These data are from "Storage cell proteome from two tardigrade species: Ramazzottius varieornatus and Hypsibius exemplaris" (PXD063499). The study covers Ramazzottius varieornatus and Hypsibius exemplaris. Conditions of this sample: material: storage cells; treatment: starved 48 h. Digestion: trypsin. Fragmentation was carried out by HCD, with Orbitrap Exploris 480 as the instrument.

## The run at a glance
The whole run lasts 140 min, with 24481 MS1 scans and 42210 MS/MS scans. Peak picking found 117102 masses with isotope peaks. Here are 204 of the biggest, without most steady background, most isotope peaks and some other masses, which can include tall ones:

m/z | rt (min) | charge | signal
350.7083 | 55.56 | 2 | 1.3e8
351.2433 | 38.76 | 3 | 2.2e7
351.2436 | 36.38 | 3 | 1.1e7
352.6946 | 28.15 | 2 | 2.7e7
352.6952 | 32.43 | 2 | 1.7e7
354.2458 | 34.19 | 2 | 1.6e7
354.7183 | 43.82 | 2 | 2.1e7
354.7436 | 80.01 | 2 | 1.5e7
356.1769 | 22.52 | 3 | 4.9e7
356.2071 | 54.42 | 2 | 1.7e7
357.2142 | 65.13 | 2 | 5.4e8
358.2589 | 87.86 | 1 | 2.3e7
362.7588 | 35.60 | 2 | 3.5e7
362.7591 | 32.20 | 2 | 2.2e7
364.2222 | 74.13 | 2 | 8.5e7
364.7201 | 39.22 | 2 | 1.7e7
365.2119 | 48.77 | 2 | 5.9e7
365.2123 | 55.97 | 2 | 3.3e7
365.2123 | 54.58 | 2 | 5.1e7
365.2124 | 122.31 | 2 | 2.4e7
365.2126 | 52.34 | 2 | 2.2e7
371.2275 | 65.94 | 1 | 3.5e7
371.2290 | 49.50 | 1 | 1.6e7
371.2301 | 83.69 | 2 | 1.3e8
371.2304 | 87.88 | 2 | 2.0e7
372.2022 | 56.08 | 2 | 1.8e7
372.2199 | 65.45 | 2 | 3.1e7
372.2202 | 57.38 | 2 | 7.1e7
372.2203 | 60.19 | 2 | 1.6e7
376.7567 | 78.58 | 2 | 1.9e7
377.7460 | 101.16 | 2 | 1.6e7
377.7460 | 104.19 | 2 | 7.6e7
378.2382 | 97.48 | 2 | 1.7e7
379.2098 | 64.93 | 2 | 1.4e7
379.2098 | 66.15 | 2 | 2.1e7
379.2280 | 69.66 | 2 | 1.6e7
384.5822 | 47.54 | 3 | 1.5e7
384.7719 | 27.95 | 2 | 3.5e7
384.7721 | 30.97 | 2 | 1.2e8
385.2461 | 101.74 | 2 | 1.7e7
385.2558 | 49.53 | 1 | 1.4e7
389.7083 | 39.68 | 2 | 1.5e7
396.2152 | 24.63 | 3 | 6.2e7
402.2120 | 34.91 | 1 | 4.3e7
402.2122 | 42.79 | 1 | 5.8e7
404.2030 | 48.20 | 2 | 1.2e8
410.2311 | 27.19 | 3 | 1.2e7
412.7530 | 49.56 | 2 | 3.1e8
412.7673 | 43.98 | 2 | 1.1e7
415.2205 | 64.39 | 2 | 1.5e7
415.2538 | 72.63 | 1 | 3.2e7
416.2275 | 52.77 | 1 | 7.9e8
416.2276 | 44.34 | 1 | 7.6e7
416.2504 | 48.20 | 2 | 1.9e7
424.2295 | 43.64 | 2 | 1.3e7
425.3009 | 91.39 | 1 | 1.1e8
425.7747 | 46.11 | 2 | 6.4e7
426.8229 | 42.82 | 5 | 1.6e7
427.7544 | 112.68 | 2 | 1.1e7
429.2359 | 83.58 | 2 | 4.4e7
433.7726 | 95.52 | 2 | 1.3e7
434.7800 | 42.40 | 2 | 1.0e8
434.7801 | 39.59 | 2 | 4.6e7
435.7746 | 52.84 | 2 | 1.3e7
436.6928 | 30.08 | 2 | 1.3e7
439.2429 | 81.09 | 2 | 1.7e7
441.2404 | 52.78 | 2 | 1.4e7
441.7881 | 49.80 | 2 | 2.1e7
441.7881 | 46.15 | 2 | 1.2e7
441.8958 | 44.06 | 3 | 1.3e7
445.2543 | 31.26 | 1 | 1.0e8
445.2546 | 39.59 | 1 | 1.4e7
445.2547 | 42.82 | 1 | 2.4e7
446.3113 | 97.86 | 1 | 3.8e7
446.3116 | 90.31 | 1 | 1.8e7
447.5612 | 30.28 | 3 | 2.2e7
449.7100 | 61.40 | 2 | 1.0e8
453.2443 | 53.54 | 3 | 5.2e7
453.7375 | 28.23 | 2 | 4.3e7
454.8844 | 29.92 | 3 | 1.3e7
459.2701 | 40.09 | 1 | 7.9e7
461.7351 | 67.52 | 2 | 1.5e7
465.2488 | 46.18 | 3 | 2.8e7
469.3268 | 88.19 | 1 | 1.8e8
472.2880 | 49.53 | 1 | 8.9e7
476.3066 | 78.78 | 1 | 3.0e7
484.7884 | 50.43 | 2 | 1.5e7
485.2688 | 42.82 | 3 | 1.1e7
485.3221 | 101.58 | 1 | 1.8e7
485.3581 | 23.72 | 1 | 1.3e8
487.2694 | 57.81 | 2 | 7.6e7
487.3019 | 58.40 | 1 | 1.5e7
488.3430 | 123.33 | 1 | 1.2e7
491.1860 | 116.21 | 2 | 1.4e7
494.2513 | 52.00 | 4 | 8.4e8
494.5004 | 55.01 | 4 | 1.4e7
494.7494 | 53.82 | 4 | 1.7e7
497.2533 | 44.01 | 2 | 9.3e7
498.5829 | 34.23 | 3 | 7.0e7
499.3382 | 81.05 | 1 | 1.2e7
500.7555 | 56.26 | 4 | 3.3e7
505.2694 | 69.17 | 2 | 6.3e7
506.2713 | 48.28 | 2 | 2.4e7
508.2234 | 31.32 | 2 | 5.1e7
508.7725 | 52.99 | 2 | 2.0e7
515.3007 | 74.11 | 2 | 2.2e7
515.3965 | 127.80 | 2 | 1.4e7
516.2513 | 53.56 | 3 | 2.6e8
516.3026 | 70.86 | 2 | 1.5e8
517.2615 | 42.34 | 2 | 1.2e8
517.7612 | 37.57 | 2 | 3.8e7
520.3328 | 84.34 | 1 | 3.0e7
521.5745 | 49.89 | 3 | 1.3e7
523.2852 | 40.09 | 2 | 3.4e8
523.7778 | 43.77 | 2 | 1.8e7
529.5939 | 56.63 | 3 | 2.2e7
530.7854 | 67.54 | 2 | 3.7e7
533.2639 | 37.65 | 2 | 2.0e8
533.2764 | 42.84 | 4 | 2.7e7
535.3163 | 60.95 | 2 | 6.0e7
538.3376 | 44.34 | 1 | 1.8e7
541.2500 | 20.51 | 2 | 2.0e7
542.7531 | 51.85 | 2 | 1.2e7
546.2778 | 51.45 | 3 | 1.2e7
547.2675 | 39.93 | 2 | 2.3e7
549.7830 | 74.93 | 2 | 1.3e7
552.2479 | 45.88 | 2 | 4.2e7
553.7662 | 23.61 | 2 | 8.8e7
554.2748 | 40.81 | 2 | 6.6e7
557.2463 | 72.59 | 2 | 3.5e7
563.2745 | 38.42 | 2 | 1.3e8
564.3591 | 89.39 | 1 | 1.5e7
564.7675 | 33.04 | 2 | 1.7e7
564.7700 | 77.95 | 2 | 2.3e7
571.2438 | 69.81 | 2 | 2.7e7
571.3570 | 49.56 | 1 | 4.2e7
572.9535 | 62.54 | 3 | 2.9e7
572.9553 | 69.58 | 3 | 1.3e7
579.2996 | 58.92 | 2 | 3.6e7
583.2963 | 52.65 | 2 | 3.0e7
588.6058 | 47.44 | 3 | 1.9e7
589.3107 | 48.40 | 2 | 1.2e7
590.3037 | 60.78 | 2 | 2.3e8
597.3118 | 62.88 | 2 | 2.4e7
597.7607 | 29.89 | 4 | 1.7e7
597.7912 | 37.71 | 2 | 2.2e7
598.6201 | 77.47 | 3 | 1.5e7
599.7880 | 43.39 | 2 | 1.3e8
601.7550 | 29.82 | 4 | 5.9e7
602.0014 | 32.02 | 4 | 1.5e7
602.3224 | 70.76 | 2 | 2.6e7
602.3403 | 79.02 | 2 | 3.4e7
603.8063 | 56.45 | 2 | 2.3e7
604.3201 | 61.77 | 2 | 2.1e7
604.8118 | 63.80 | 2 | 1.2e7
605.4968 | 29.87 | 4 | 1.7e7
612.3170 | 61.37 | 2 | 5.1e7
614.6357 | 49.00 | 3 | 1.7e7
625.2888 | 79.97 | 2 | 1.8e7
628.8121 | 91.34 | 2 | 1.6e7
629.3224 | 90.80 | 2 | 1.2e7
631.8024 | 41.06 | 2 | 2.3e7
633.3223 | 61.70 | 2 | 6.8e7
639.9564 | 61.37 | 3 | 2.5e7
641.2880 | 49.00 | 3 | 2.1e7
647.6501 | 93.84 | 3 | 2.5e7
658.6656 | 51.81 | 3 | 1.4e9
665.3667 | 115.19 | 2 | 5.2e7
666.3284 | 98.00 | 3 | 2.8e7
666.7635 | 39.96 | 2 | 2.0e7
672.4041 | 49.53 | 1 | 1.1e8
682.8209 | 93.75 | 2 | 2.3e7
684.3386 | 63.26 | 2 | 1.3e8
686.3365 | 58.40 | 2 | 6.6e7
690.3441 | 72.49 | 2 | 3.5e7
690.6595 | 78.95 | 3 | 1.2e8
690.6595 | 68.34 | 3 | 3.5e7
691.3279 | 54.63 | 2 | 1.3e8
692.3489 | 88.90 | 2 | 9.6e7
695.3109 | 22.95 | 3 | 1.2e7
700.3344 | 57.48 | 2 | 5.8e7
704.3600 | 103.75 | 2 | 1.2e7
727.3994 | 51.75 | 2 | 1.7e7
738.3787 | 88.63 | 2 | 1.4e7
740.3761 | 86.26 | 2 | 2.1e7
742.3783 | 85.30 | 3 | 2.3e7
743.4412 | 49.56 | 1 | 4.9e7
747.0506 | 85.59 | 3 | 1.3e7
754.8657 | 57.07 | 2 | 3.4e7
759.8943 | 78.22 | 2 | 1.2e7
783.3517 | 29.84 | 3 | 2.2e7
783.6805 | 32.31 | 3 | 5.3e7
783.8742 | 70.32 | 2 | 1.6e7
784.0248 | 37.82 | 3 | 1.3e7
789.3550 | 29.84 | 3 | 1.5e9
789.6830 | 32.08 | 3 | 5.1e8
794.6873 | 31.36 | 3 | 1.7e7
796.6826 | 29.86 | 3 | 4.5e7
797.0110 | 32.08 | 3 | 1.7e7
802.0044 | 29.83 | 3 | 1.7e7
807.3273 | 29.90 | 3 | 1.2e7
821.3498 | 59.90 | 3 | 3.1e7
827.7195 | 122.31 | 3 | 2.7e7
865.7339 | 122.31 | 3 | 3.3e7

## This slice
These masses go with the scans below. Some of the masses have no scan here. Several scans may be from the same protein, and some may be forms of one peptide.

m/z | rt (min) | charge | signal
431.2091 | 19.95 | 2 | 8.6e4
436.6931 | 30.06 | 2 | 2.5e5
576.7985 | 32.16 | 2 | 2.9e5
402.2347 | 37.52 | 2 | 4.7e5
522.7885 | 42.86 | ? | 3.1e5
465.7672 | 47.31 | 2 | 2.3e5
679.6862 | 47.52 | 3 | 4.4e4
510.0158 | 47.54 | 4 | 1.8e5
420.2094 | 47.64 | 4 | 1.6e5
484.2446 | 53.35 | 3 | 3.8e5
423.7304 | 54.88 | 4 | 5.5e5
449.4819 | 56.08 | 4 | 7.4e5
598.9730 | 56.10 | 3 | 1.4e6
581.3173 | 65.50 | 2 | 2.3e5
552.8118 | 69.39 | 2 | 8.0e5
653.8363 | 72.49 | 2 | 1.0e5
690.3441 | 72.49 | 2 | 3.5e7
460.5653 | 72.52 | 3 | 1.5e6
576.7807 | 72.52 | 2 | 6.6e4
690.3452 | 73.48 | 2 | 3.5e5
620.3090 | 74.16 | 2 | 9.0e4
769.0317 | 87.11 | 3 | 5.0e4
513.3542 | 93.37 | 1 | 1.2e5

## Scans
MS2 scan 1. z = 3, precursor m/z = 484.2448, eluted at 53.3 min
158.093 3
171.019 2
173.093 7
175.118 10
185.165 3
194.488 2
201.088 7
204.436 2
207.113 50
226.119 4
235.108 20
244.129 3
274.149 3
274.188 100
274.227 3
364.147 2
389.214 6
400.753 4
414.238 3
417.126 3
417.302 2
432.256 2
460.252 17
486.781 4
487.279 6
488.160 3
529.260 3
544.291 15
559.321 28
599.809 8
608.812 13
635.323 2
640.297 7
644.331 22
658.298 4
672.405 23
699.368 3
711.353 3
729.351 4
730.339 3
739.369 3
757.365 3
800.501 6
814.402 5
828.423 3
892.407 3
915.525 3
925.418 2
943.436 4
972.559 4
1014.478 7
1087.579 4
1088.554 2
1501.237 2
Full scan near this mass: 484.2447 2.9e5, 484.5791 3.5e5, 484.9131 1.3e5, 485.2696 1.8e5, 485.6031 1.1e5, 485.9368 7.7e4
Peptide matches:
* YAEDGDKLVADVR	very high, 99%
Annotation: y1-17 (158.093); int(AE-28) (173.093); y1 (175.118); int(AE) (201.088); a2 (207.113); b2 (235.108); int(DK) (244.129); y2 (274.188); b3 (364.147); y3 (389.214); y7(2+) (400.753); int(GDKL) (414.238); int(EDGD) (417.126); y4 (460.252); y9(2+) (486.781); y10(2+) (544.291); y5 (559.321); y11-18(2+) (599.809); y11(2+) (608.812); y12-18(2+) (635.323); y12(2+) (644.331); y6 (672.405); y7 (800.501); b8 (892.407); y8 (915.525); y9 (972.559); y10 (1087.579)

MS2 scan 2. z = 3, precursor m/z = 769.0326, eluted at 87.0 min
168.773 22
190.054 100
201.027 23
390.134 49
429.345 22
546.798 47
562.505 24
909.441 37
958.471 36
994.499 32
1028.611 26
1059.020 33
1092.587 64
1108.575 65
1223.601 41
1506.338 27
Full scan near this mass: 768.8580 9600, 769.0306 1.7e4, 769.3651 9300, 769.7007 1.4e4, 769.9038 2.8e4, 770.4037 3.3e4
Peptide matches:
* [Acetyl]-M[Oxidation]EAVIDDHIDPEELQLHSR	low, 60%
* something unlisted	low, 40%
Annotation: b1 (190.054); b3 (390.134); y16(2+) (958.471); y8-17 (994.499); y9 (1108.575); y10 (1223.601)

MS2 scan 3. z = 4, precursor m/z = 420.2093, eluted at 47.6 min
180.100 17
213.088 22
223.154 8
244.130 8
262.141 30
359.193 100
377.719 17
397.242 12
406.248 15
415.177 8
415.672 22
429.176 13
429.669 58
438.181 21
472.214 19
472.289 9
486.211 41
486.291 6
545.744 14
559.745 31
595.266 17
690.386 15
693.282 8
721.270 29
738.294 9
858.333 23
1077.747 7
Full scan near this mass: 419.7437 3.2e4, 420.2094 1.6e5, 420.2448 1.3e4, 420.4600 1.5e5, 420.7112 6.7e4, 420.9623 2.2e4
Peptide matches:
* QGDHYHHIFAIPDK	low, 60%
* QGDHYHHIFALPDK	very low, 30%
These differ only by I and L, which have the same mass.
Annotation (first sequence): y3(2+) (180.100); int(PD) (213.088); y2-18 (244.130); y2 (262.141); y3 (359.193); b7-18(2+) (429.176); b7-17(2+) (429.669); b8-17(2+) (486.211); b9-17(2+) (559.745); b10-17(2+) (595.266); y6 (690.386); b6-17 (721.270); b6 (738.294); b7-17 (858.333)

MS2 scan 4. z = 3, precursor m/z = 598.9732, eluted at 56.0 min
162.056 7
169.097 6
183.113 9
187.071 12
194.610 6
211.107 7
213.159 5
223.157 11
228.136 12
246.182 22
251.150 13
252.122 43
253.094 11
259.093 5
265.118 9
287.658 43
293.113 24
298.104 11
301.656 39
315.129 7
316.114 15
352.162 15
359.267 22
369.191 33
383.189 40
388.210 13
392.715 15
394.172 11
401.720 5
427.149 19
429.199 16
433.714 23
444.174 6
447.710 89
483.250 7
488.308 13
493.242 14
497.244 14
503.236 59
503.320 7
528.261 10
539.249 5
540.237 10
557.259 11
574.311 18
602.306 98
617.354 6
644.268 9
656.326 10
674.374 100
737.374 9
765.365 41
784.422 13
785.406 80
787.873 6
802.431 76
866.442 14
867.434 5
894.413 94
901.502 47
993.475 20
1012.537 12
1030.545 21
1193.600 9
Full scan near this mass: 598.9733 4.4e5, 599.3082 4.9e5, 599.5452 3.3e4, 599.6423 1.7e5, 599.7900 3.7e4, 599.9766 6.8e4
Peptide matches:
* HIHDVYEVQGEELVK	very high, 99%
Annotation: int(GE) (187.071); b3(2+) (194.610); int(LV) (213.159); a2 (223.157); int(VQ) (228.136); y2 (246.182); b2 (251.150); b4(2+) (252.122); int(HD) (253.094); int(EE) (259.093); int(YE-28) (265.118); int(YE) (293.113); int(GEE-18) (298.104); b5(2+) (301.656); int(QGE) (315.129); int(GEE) (316.114); int(HDV) (352.162); y3 (359.267); b6(2+) (383.189); b3 (388.210); y7-18(2+) (392.715); y7(2+) (401.720); int(GEEL) (429.199); int(QGEE) (444.174); b7(2+) (447.710); y4 (488.308); b8(2+) (497.244); b4 (503.236); a5 (574.311); b5 (602.306); y5 (617.354); y6 (674.374); a6 (737.374); b6 (765.365); y7-18 (784.422); y7-17 (785.406); y7 (802.431); b7 (894.413); y8 (901.502); b8 (993.475); y9-18 (1012.537); y9 (1030.545); y10 (1193.600)

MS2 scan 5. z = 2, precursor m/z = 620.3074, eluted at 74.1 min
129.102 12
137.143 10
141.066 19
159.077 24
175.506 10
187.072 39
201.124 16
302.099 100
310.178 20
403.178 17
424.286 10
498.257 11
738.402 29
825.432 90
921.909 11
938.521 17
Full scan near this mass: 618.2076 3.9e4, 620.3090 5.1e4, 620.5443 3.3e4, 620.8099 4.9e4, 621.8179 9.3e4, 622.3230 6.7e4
Peptide matches:
* ADDLSSVELYK	very high, 99%
Annotation: y1-18 (129.102); a2 (159.077); b2 (187.072); int(LS) (201.124); b3 (302.099); y2 (310.178); y6 (738.402); y7 (825.432); y8 (938.521)

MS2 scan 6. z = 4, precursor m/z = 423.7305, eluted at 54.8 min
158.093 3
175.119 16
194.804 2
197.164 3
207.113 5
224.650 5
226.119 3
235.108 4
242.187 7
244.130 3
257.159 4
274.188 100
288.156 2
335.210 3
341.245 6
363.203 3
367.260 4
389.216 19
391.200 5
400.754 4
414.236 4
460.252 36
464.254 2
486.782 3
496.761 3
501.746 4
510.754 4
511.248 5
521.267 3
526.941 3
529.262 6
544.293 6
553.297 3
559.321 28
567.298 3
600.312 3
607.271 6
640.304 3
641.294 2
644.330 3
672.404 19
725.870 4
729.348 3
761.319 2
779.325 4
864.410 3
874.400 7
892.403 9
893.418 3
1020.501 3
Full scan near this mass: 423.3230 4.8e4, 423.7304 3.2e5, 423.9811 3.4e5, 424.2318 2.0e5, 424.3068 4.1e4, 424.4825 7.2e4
Compared with scan 1, this peptide measures about 241.18 Da heavier. Shared peaks include that scan's y3, y4, y5, y6, y7(2+), y9(2+), y10(2+) and y12(2+).
Peptide matches:
* IKYAEDGDKLVADVR	very high, 99%
Annotation: y1-17 (158.093); y1 (175.119); int(YA-28) (207.113); int(YA) (235.108); b2 (242.187); int(DK) (244.130); y2-17 (257.159); y2 (274.188); y10(3+) (363.203); y3 (389.216); y7(2+) (400.754); int(GDKL) (414.236); y4 (460.252); y9(2+) (486.782); b9-18(2+) (501.746); b9(2+) (510.754); y14(3+) (526.941); y10(2+) (544.293); y5 (559.321); b10(2+) (567.298); y12(2+) (644.330); y6 (672.404); y13(2+) (725.870); a8 (864.410); b8-18 (874.400); b8 (892.403); b9 (1020.501)

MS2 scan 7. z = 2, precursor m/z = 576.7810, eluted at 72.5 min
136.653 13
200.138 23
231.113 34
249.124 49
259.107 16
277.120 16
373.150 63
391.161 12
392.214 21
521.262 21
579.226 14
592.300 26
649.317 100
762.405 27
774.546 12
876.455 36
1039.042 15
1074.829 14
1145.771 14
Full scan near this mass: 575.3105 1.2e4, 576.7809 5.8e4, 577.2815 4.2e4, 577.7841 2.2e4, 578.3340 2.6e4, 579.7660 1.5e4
Peptide matches:
* EFNLGAESSAK	very high, 99%
Annotation: a2 (249.124); b2-18 (259.107); b2 (277.120); b3-18 (373.150); b3 (391.161); y4 (392.214); y5 (521.262); y6 (592.300); y7 (649.317); y8 (762.405); y9 (876.455)

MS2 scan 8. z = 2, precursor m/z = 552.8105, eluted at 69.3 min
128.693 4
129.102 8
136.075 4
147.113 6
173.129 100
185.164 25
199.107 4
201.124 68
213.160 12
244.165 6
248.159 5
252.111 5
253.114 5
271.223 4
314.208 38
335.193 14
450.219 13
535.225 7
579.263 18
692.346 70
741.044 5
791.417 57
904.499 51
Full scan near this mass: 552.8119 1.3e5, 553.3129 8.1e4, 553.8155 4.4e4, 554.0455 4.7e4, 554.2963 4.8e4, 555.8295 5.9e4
Peptide matches:
* SLLVIEDSTK	very high, 99%
Annotation: y1-18 (129.102); y1 (147.113); a2 (173.129); int(LV-28) (185.164); b2 (201.124); int(LV) (213.160); y2 (248.159); b3 (314.208); y3 (335.193); y4 (450.219); y5 (579.263); y6 (692.346); y7 (791.417); y8 (904.499)

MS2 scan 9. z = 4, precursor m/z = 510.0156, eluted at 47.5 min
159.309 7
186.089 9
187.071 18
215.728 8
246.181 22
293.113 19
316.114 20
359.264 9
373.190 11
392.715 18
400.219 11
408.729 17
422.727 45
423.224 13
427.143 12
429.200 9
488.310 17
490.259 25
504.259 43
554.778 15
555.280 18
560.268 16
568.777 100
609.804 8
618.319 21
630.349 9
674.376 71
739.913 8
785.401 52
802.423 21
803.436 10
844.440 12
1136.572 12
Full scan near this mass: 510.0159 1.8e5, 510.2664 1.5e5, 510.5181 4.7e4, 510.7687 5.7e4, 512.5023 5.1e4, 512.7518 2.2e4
Compared with scan 4, the neutral mass is about 242.14 Da heavier. Shared peaks include that scan's y2, y3, y4, y6 and y7. Shifted by that mass, divided by the ion's charge: scan 4's b3 to 630.349 (b5 here), b4(2+) to 373.190 (b6(2+) here), b5 to 844.440 (b7 here), b5(2+) to 422.727 (b7(2+) here), b6(2+) to 504.259 (b8(2+) here).
Peptide matches:
* NKHIHDVYEVQGEELVK	very high, 99%
Annotation: int(QG) (186.089); int(GE) (187.071); y2 (246.181); int(YE) (293.113); int(GEE) (316.114); y3 (359.264); b6(2+) (373.190); y7-18(2+) (392.715); b7(2+) (422.727); int(GEEL) (429.200); y4 (488.310); b8(2+) (504.259); b14(3+) (560.268); b9(2+) (568.777); b10-17(2+) (609.804); b10(2+) (618.319); b5 (630.349); y6 (674.376); y7-17 (785.401); y7 (802.423); b7 (844.440)

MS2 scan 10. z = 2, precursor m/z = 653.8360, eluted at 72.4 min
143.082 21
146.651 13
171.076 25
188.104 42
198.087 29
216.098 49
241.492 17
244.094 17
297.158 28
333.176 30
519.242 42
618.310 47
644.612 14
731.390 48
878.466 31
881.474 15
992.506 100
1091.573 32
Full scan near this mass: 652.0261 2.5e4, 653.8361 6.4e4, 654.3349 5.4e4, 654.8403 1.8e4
Peptide matches:
* NTVNFLVADGEK	very high, 99%
Annotation: a2 (188.104); b2-18 (198.087); b2 (216.098); int(ADG) (244.094); b3-18 (297.158); y3 (333.176); y5 (519.242); y6 (618.310); y7 (731.390); y8 (878.466); y9 (992.506); y10 (1091.573)

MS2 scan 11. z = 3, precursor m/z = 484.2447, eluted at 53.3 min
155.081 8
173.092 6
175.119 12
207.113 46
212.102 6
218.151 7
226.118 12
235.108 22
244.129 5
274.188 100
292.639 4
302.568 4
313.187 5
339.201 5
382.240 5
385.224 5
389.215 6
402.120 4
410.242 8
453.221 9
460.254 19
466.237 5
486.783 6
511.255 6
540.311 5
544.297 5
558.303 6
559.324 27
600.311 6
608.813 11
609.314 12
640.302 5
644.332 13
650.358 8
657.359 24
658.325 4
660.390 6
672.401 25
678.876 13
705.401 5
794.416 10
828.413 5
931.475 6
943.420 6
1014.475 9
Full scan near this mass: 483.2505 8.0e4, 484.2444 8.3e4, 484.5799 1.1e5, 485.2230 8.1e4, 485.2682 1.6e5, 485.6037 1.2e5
Same precursor as scan 1 and at about the same time. Shared peaks include that scan's y3, y4, y5, y6, y9(2+), y10(2+), y11(2+) and y12(2+).
Peptide matches:
* YAEDGDKLVADVR	very high, 99%
Annotation: y1 (175.119); a2 (207.113); b2 (235.108); int(DK) (244.129); y2 (274.188); y3 (389.215); y4 (460.254); y9(2+) (486.783); y10(2+) (544.297); y5 (559.324); y11(2+) (608.813); y11(2+)+i (609.314); y12(2+) (644.332); y6 (672.401)

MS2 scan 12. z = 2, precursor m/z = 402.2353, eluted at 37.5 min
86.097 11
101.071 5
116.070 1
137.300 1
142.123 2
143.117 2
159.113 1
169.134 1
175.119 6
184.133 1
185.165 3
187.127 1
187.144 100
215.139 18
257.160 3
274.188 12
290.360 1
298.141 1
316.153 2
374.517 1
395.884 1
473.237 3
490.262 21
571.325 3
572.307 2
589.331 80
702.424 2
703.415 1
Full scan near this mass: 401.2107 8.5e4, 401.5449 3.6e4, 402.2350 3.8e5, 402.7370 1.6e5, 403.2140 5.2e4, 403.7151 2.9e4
Peptide matches:
* TIVSEVR	very high, 98%
Annotation: Imm-L/I (86.097); y1 (175.119); a2 (187.144); b2 (215.139); y2-17 (257.160); y2 (274.188); int(VSE-18) (298.141); int(VSE) (316.153); y4-17 (473.237); y4 (490.262); y5-18 (571.325); y5-17 (572.307); y5 (589.331)

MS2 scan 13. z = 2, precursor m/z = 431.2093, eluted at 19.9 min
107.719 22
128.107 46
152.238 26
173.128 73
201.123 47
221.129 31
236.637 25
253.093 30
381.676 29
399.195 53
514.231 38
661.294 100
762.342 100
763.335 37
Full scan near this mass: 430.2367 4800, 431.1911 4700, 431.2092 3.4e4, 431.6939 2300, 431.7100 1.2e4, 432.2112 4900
Peptide matches:
* VTFDHDK	very high, 98%
Annotation: a2 (173.128); b2 (201.123); int(DH) (253.093); y6(2+) (381.676); y3 (399.195); y4 (514.231); y5 (661.294); y6 (762.342)

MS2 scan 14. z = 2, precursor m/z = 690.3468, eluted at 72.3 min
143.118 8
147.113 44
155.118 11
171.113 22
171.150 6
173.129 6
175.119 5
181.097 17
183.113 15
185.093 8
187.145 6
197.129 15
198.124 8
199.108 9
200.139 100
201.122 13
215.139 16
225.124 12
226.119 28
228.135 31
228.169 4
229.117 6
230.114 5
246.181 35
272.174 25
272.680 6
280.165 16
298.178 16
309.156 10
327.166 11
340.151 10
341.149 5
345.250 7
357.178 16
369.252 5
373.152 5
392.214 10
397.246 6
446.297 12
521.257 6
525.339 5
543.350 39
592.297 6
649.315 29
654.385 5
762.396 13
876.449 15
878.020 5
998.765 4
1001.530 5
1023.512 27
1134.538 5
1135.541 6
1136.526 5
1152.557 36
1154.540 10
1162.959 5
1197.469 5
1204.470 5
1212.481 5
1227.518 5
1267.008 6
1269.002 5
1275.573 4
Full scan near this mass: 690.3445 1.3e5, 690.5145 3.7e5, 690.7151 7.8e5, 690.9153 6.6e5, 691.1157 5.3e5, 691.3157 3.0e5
Compared with scan 7, the neutral mass is about 227.13 Da heavier. The two peak together, so the shorter may have broken off the longer in the ion source. Shared peaks include scan 7's y4, y5, y6, y7, y8 and y9.
Peptide matches:
* NIEFNLGAESSAK	very high, 99%
Annotation: int(LG-28) (143.118); y1 (147.113); int(LG) (171.113); a2 (200.139); y2-17 (201.122); b2 (228.135); b3-17 (340.151); b3 (357.178); y4 (392.214); y5 (521.257); y6 (592.297); y7 (649.315); y8 (762.396); y9 (876.449); y10 (1023.512); y11-18 (1134.538); y11-17 (1135.541); y11 (1152.557)

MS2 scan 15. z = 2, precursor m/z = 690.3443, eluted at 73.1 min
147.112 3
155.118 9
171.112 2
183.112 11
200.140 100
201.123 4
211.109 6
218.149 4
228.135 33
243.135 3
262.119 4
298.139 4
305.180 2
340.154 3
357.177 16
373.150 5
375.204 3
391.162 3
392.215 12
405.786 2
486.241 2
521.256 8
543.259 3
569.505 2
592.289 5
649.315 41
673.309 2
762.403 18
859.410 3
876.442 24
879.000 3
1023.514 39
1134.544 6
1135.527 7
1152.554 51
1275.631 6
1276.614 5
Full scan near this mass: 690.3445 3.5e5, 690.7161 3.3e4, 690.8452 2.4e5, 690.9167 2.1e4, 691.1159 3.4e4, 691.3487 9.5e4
The same precursor as scan 14. Recurring here: that scan's y4, y5, y6, y7, y8, y9, y10 and y11.
Peptide matches:
* NIEFNLGAESSAK	very high, 99%
Annotation: y1 (147.112); int(LG) (171.112); a2 (200.140); y2-17 (201.123); b2-17 (211.109); y2 (218.149); b2 (228.135); int(IE) (243.135); int(FN) (262.119); y3 (305.180); b3-17 (340.154); b3 (357.177); int(EFN-18) (373.150); int(FNL) (375.204); int(EFN) (391.162); y4 (392.215); b4-18 (486.241); y5 (521.256); y6 (592.289); y7 (649.315); y8 (762.403); y9-17 (859.410); y9 (876.442); y10 (1023.514); y11-18 (1134.544); y11-17 (1135.527); y11 (1152.554)

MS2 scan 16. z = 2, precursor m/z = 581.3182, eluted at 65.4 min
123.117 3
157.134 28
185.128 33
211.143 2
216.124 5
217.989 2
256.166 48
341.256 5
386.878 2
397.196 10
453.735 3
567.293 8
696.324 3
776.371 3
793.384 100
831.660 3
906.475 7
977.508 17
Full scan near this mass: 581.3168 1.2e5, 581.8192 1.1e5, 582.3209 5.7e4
Peptide matches:
* ALAIPEQYTR	very high, 99%
Annotation: a2 (157.134); b2 (185.128); int(IP) (211.143); b3 (256.166); y6(2+) (397.196); y7(2+) (453.735); y4 (567.293); y5 (696.324); y6 (793.384); y7 (906.475); y8 (977.508)

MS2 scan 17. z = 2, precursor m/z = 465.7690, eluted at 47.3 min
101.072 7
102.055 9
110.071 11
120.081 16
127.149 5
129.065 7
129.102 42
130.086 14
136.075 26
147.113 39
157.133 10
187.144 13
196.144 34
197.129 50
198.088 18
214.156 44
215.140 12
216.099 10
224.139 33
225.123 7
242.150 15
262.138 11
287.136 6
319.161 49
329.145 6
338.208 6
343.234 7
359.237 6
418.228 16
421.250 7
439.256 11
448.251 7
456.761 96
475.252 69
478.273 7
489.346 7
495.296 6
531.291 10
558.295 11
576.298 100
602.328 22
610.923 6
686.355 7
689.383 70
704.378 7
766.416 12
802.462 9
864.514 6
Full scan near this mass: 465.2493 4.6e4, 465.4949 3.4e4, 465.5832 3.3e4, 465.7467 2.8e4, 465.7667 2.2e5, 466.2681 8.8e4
Peptide matches:
* QLLTGVGDK	very high, 99%
Annotation: a1 (101.072); y1-18 (129.102); y1-17 (130.086); y1 (147.113); int(LT-28) (187.144); int(LT-18) (197.129); a2 (214.156); int(LT) (215.140); b2-18 (224.139); b2-17 (225.123); b2 (242.150); y2 (262.138); y3 (319.161); int(GVGD) (329.145); b3-17 (338.208); y4 (418.228); b4-17 (439.256); precursor-18(2+) (456.761); y5 (475.252); b5-18 (495.296); y6 (576.298); y7 (689.383); b8-18 (766.416); y8 (802.462)

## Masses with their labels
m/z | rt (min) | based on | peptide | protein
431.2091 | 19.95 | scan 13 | VTFDHDK | Lysosome-associated membrane glycoprotein 5 (A0A1W0WB51)
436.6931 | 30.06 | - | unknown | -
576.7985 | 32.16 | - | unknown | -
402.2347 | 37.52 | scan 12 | TIVSEVR | Lysosome-associated membrane glycoprotein 5 (A0A1W0WB51)
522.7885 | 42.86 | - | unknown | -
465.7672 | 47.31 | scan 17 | QLLTGVGDK | EF-hand domain-containing protein (A0A1D1UU67)
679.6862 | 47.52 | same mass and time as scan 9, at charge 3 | NKHIHDVYEVQGEELVK | Uncharacterized protein (A0A9X6NCX1)
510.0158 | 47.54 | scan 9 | NKHIHDVYEVQGEELVK | Uncharacterized protein (A0A9X6NCX1)
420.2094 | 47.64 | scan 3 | QGDHYHHIFAIPDK (I or L uncertain) | Uncharacterized protein (A0A9X6NCX1)
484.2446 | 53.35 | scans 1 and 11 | YAEDGDKLVADVR | Uncharacterized protein (A0A9X6NCX1)
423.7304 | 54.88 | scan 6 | IKYAEDGDKLVADVR | Uncharacterized protein (A0A9X6NCX1)
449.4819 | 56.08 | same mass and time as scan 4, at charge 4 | HIHDVYEVQGEELVK | Uncharacterized protein (A0A9X6NCX1)
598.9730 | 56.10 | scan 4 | HIHDVYEVQGEELVK | Uncharacterized protein (A0A9X6NCX1)
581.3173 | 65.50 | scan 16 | ALAIPEQYTR | Uncharacterized protein (A0A9X6NCX1)
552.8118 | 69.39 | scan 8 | SLLVIEDSTK | Lysosome-associated membrane glycoprotein 5 (A0A1W0WB51)
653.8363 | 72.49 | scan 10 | NTVNFLVADGEK | Endoplasmic reticulum resident protein 44 (A0A1W0W933)
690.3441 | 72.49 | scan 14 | NIEFNLGAESSAK | Uncharacterized protein (A0A9X6NCX1)
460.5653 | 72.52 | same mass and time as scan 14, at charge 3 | NIEFNLGAESSAK | Uncharacterized protein (A0A9X6NCX1)
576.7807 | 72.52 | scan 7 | EFNLGAESSAK | Uncharacterized protein (A0A9X6NCX1)
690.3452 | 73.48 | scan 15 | NIEFNLGAESSAK | Uncharacterized protein (A0A9X6NCX1)
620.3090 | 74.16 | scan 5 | ADDLSSVELYK | Endoplasmic reticulum resident protein 44 (A0A1W0W933)
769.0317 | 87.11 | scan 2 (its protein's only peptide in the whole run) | [Acetyl]-M[Oxidation]EAVIDDHIDPEELQLHSR (uncertain) | Mitochondrial fission 1 protein (A0A1W0W853), if the peptide is right (rests on one peptide)
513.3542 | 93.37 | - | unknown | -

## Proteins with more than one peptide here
- Scans 1, 3, 4, 6, 7, 9, 11, 14, 15 and 16: 8 peptides of Uncharacterized protein (BV898_16258, A0A9X6NCX1). These scans cover residues 53-62, 74-87, 92-104, 112-126 and 131-147 of its 165 residues.
- Scans 5 and 10: 2 peptides of Endoplasmic reticulum resident protein 44 (BV898_13992, A0A1W0W933). These scans cover residues 313-323 and 335-346 of its 473 residues.
- Scans 8, 12 and 13: 3 peptides of Lysosome-associated membrane glycoprotein 5 (BV898_13336, A0A1W0WB51). These scans cover residues 222-228, 234-240 and 412-421 of its 805 residues.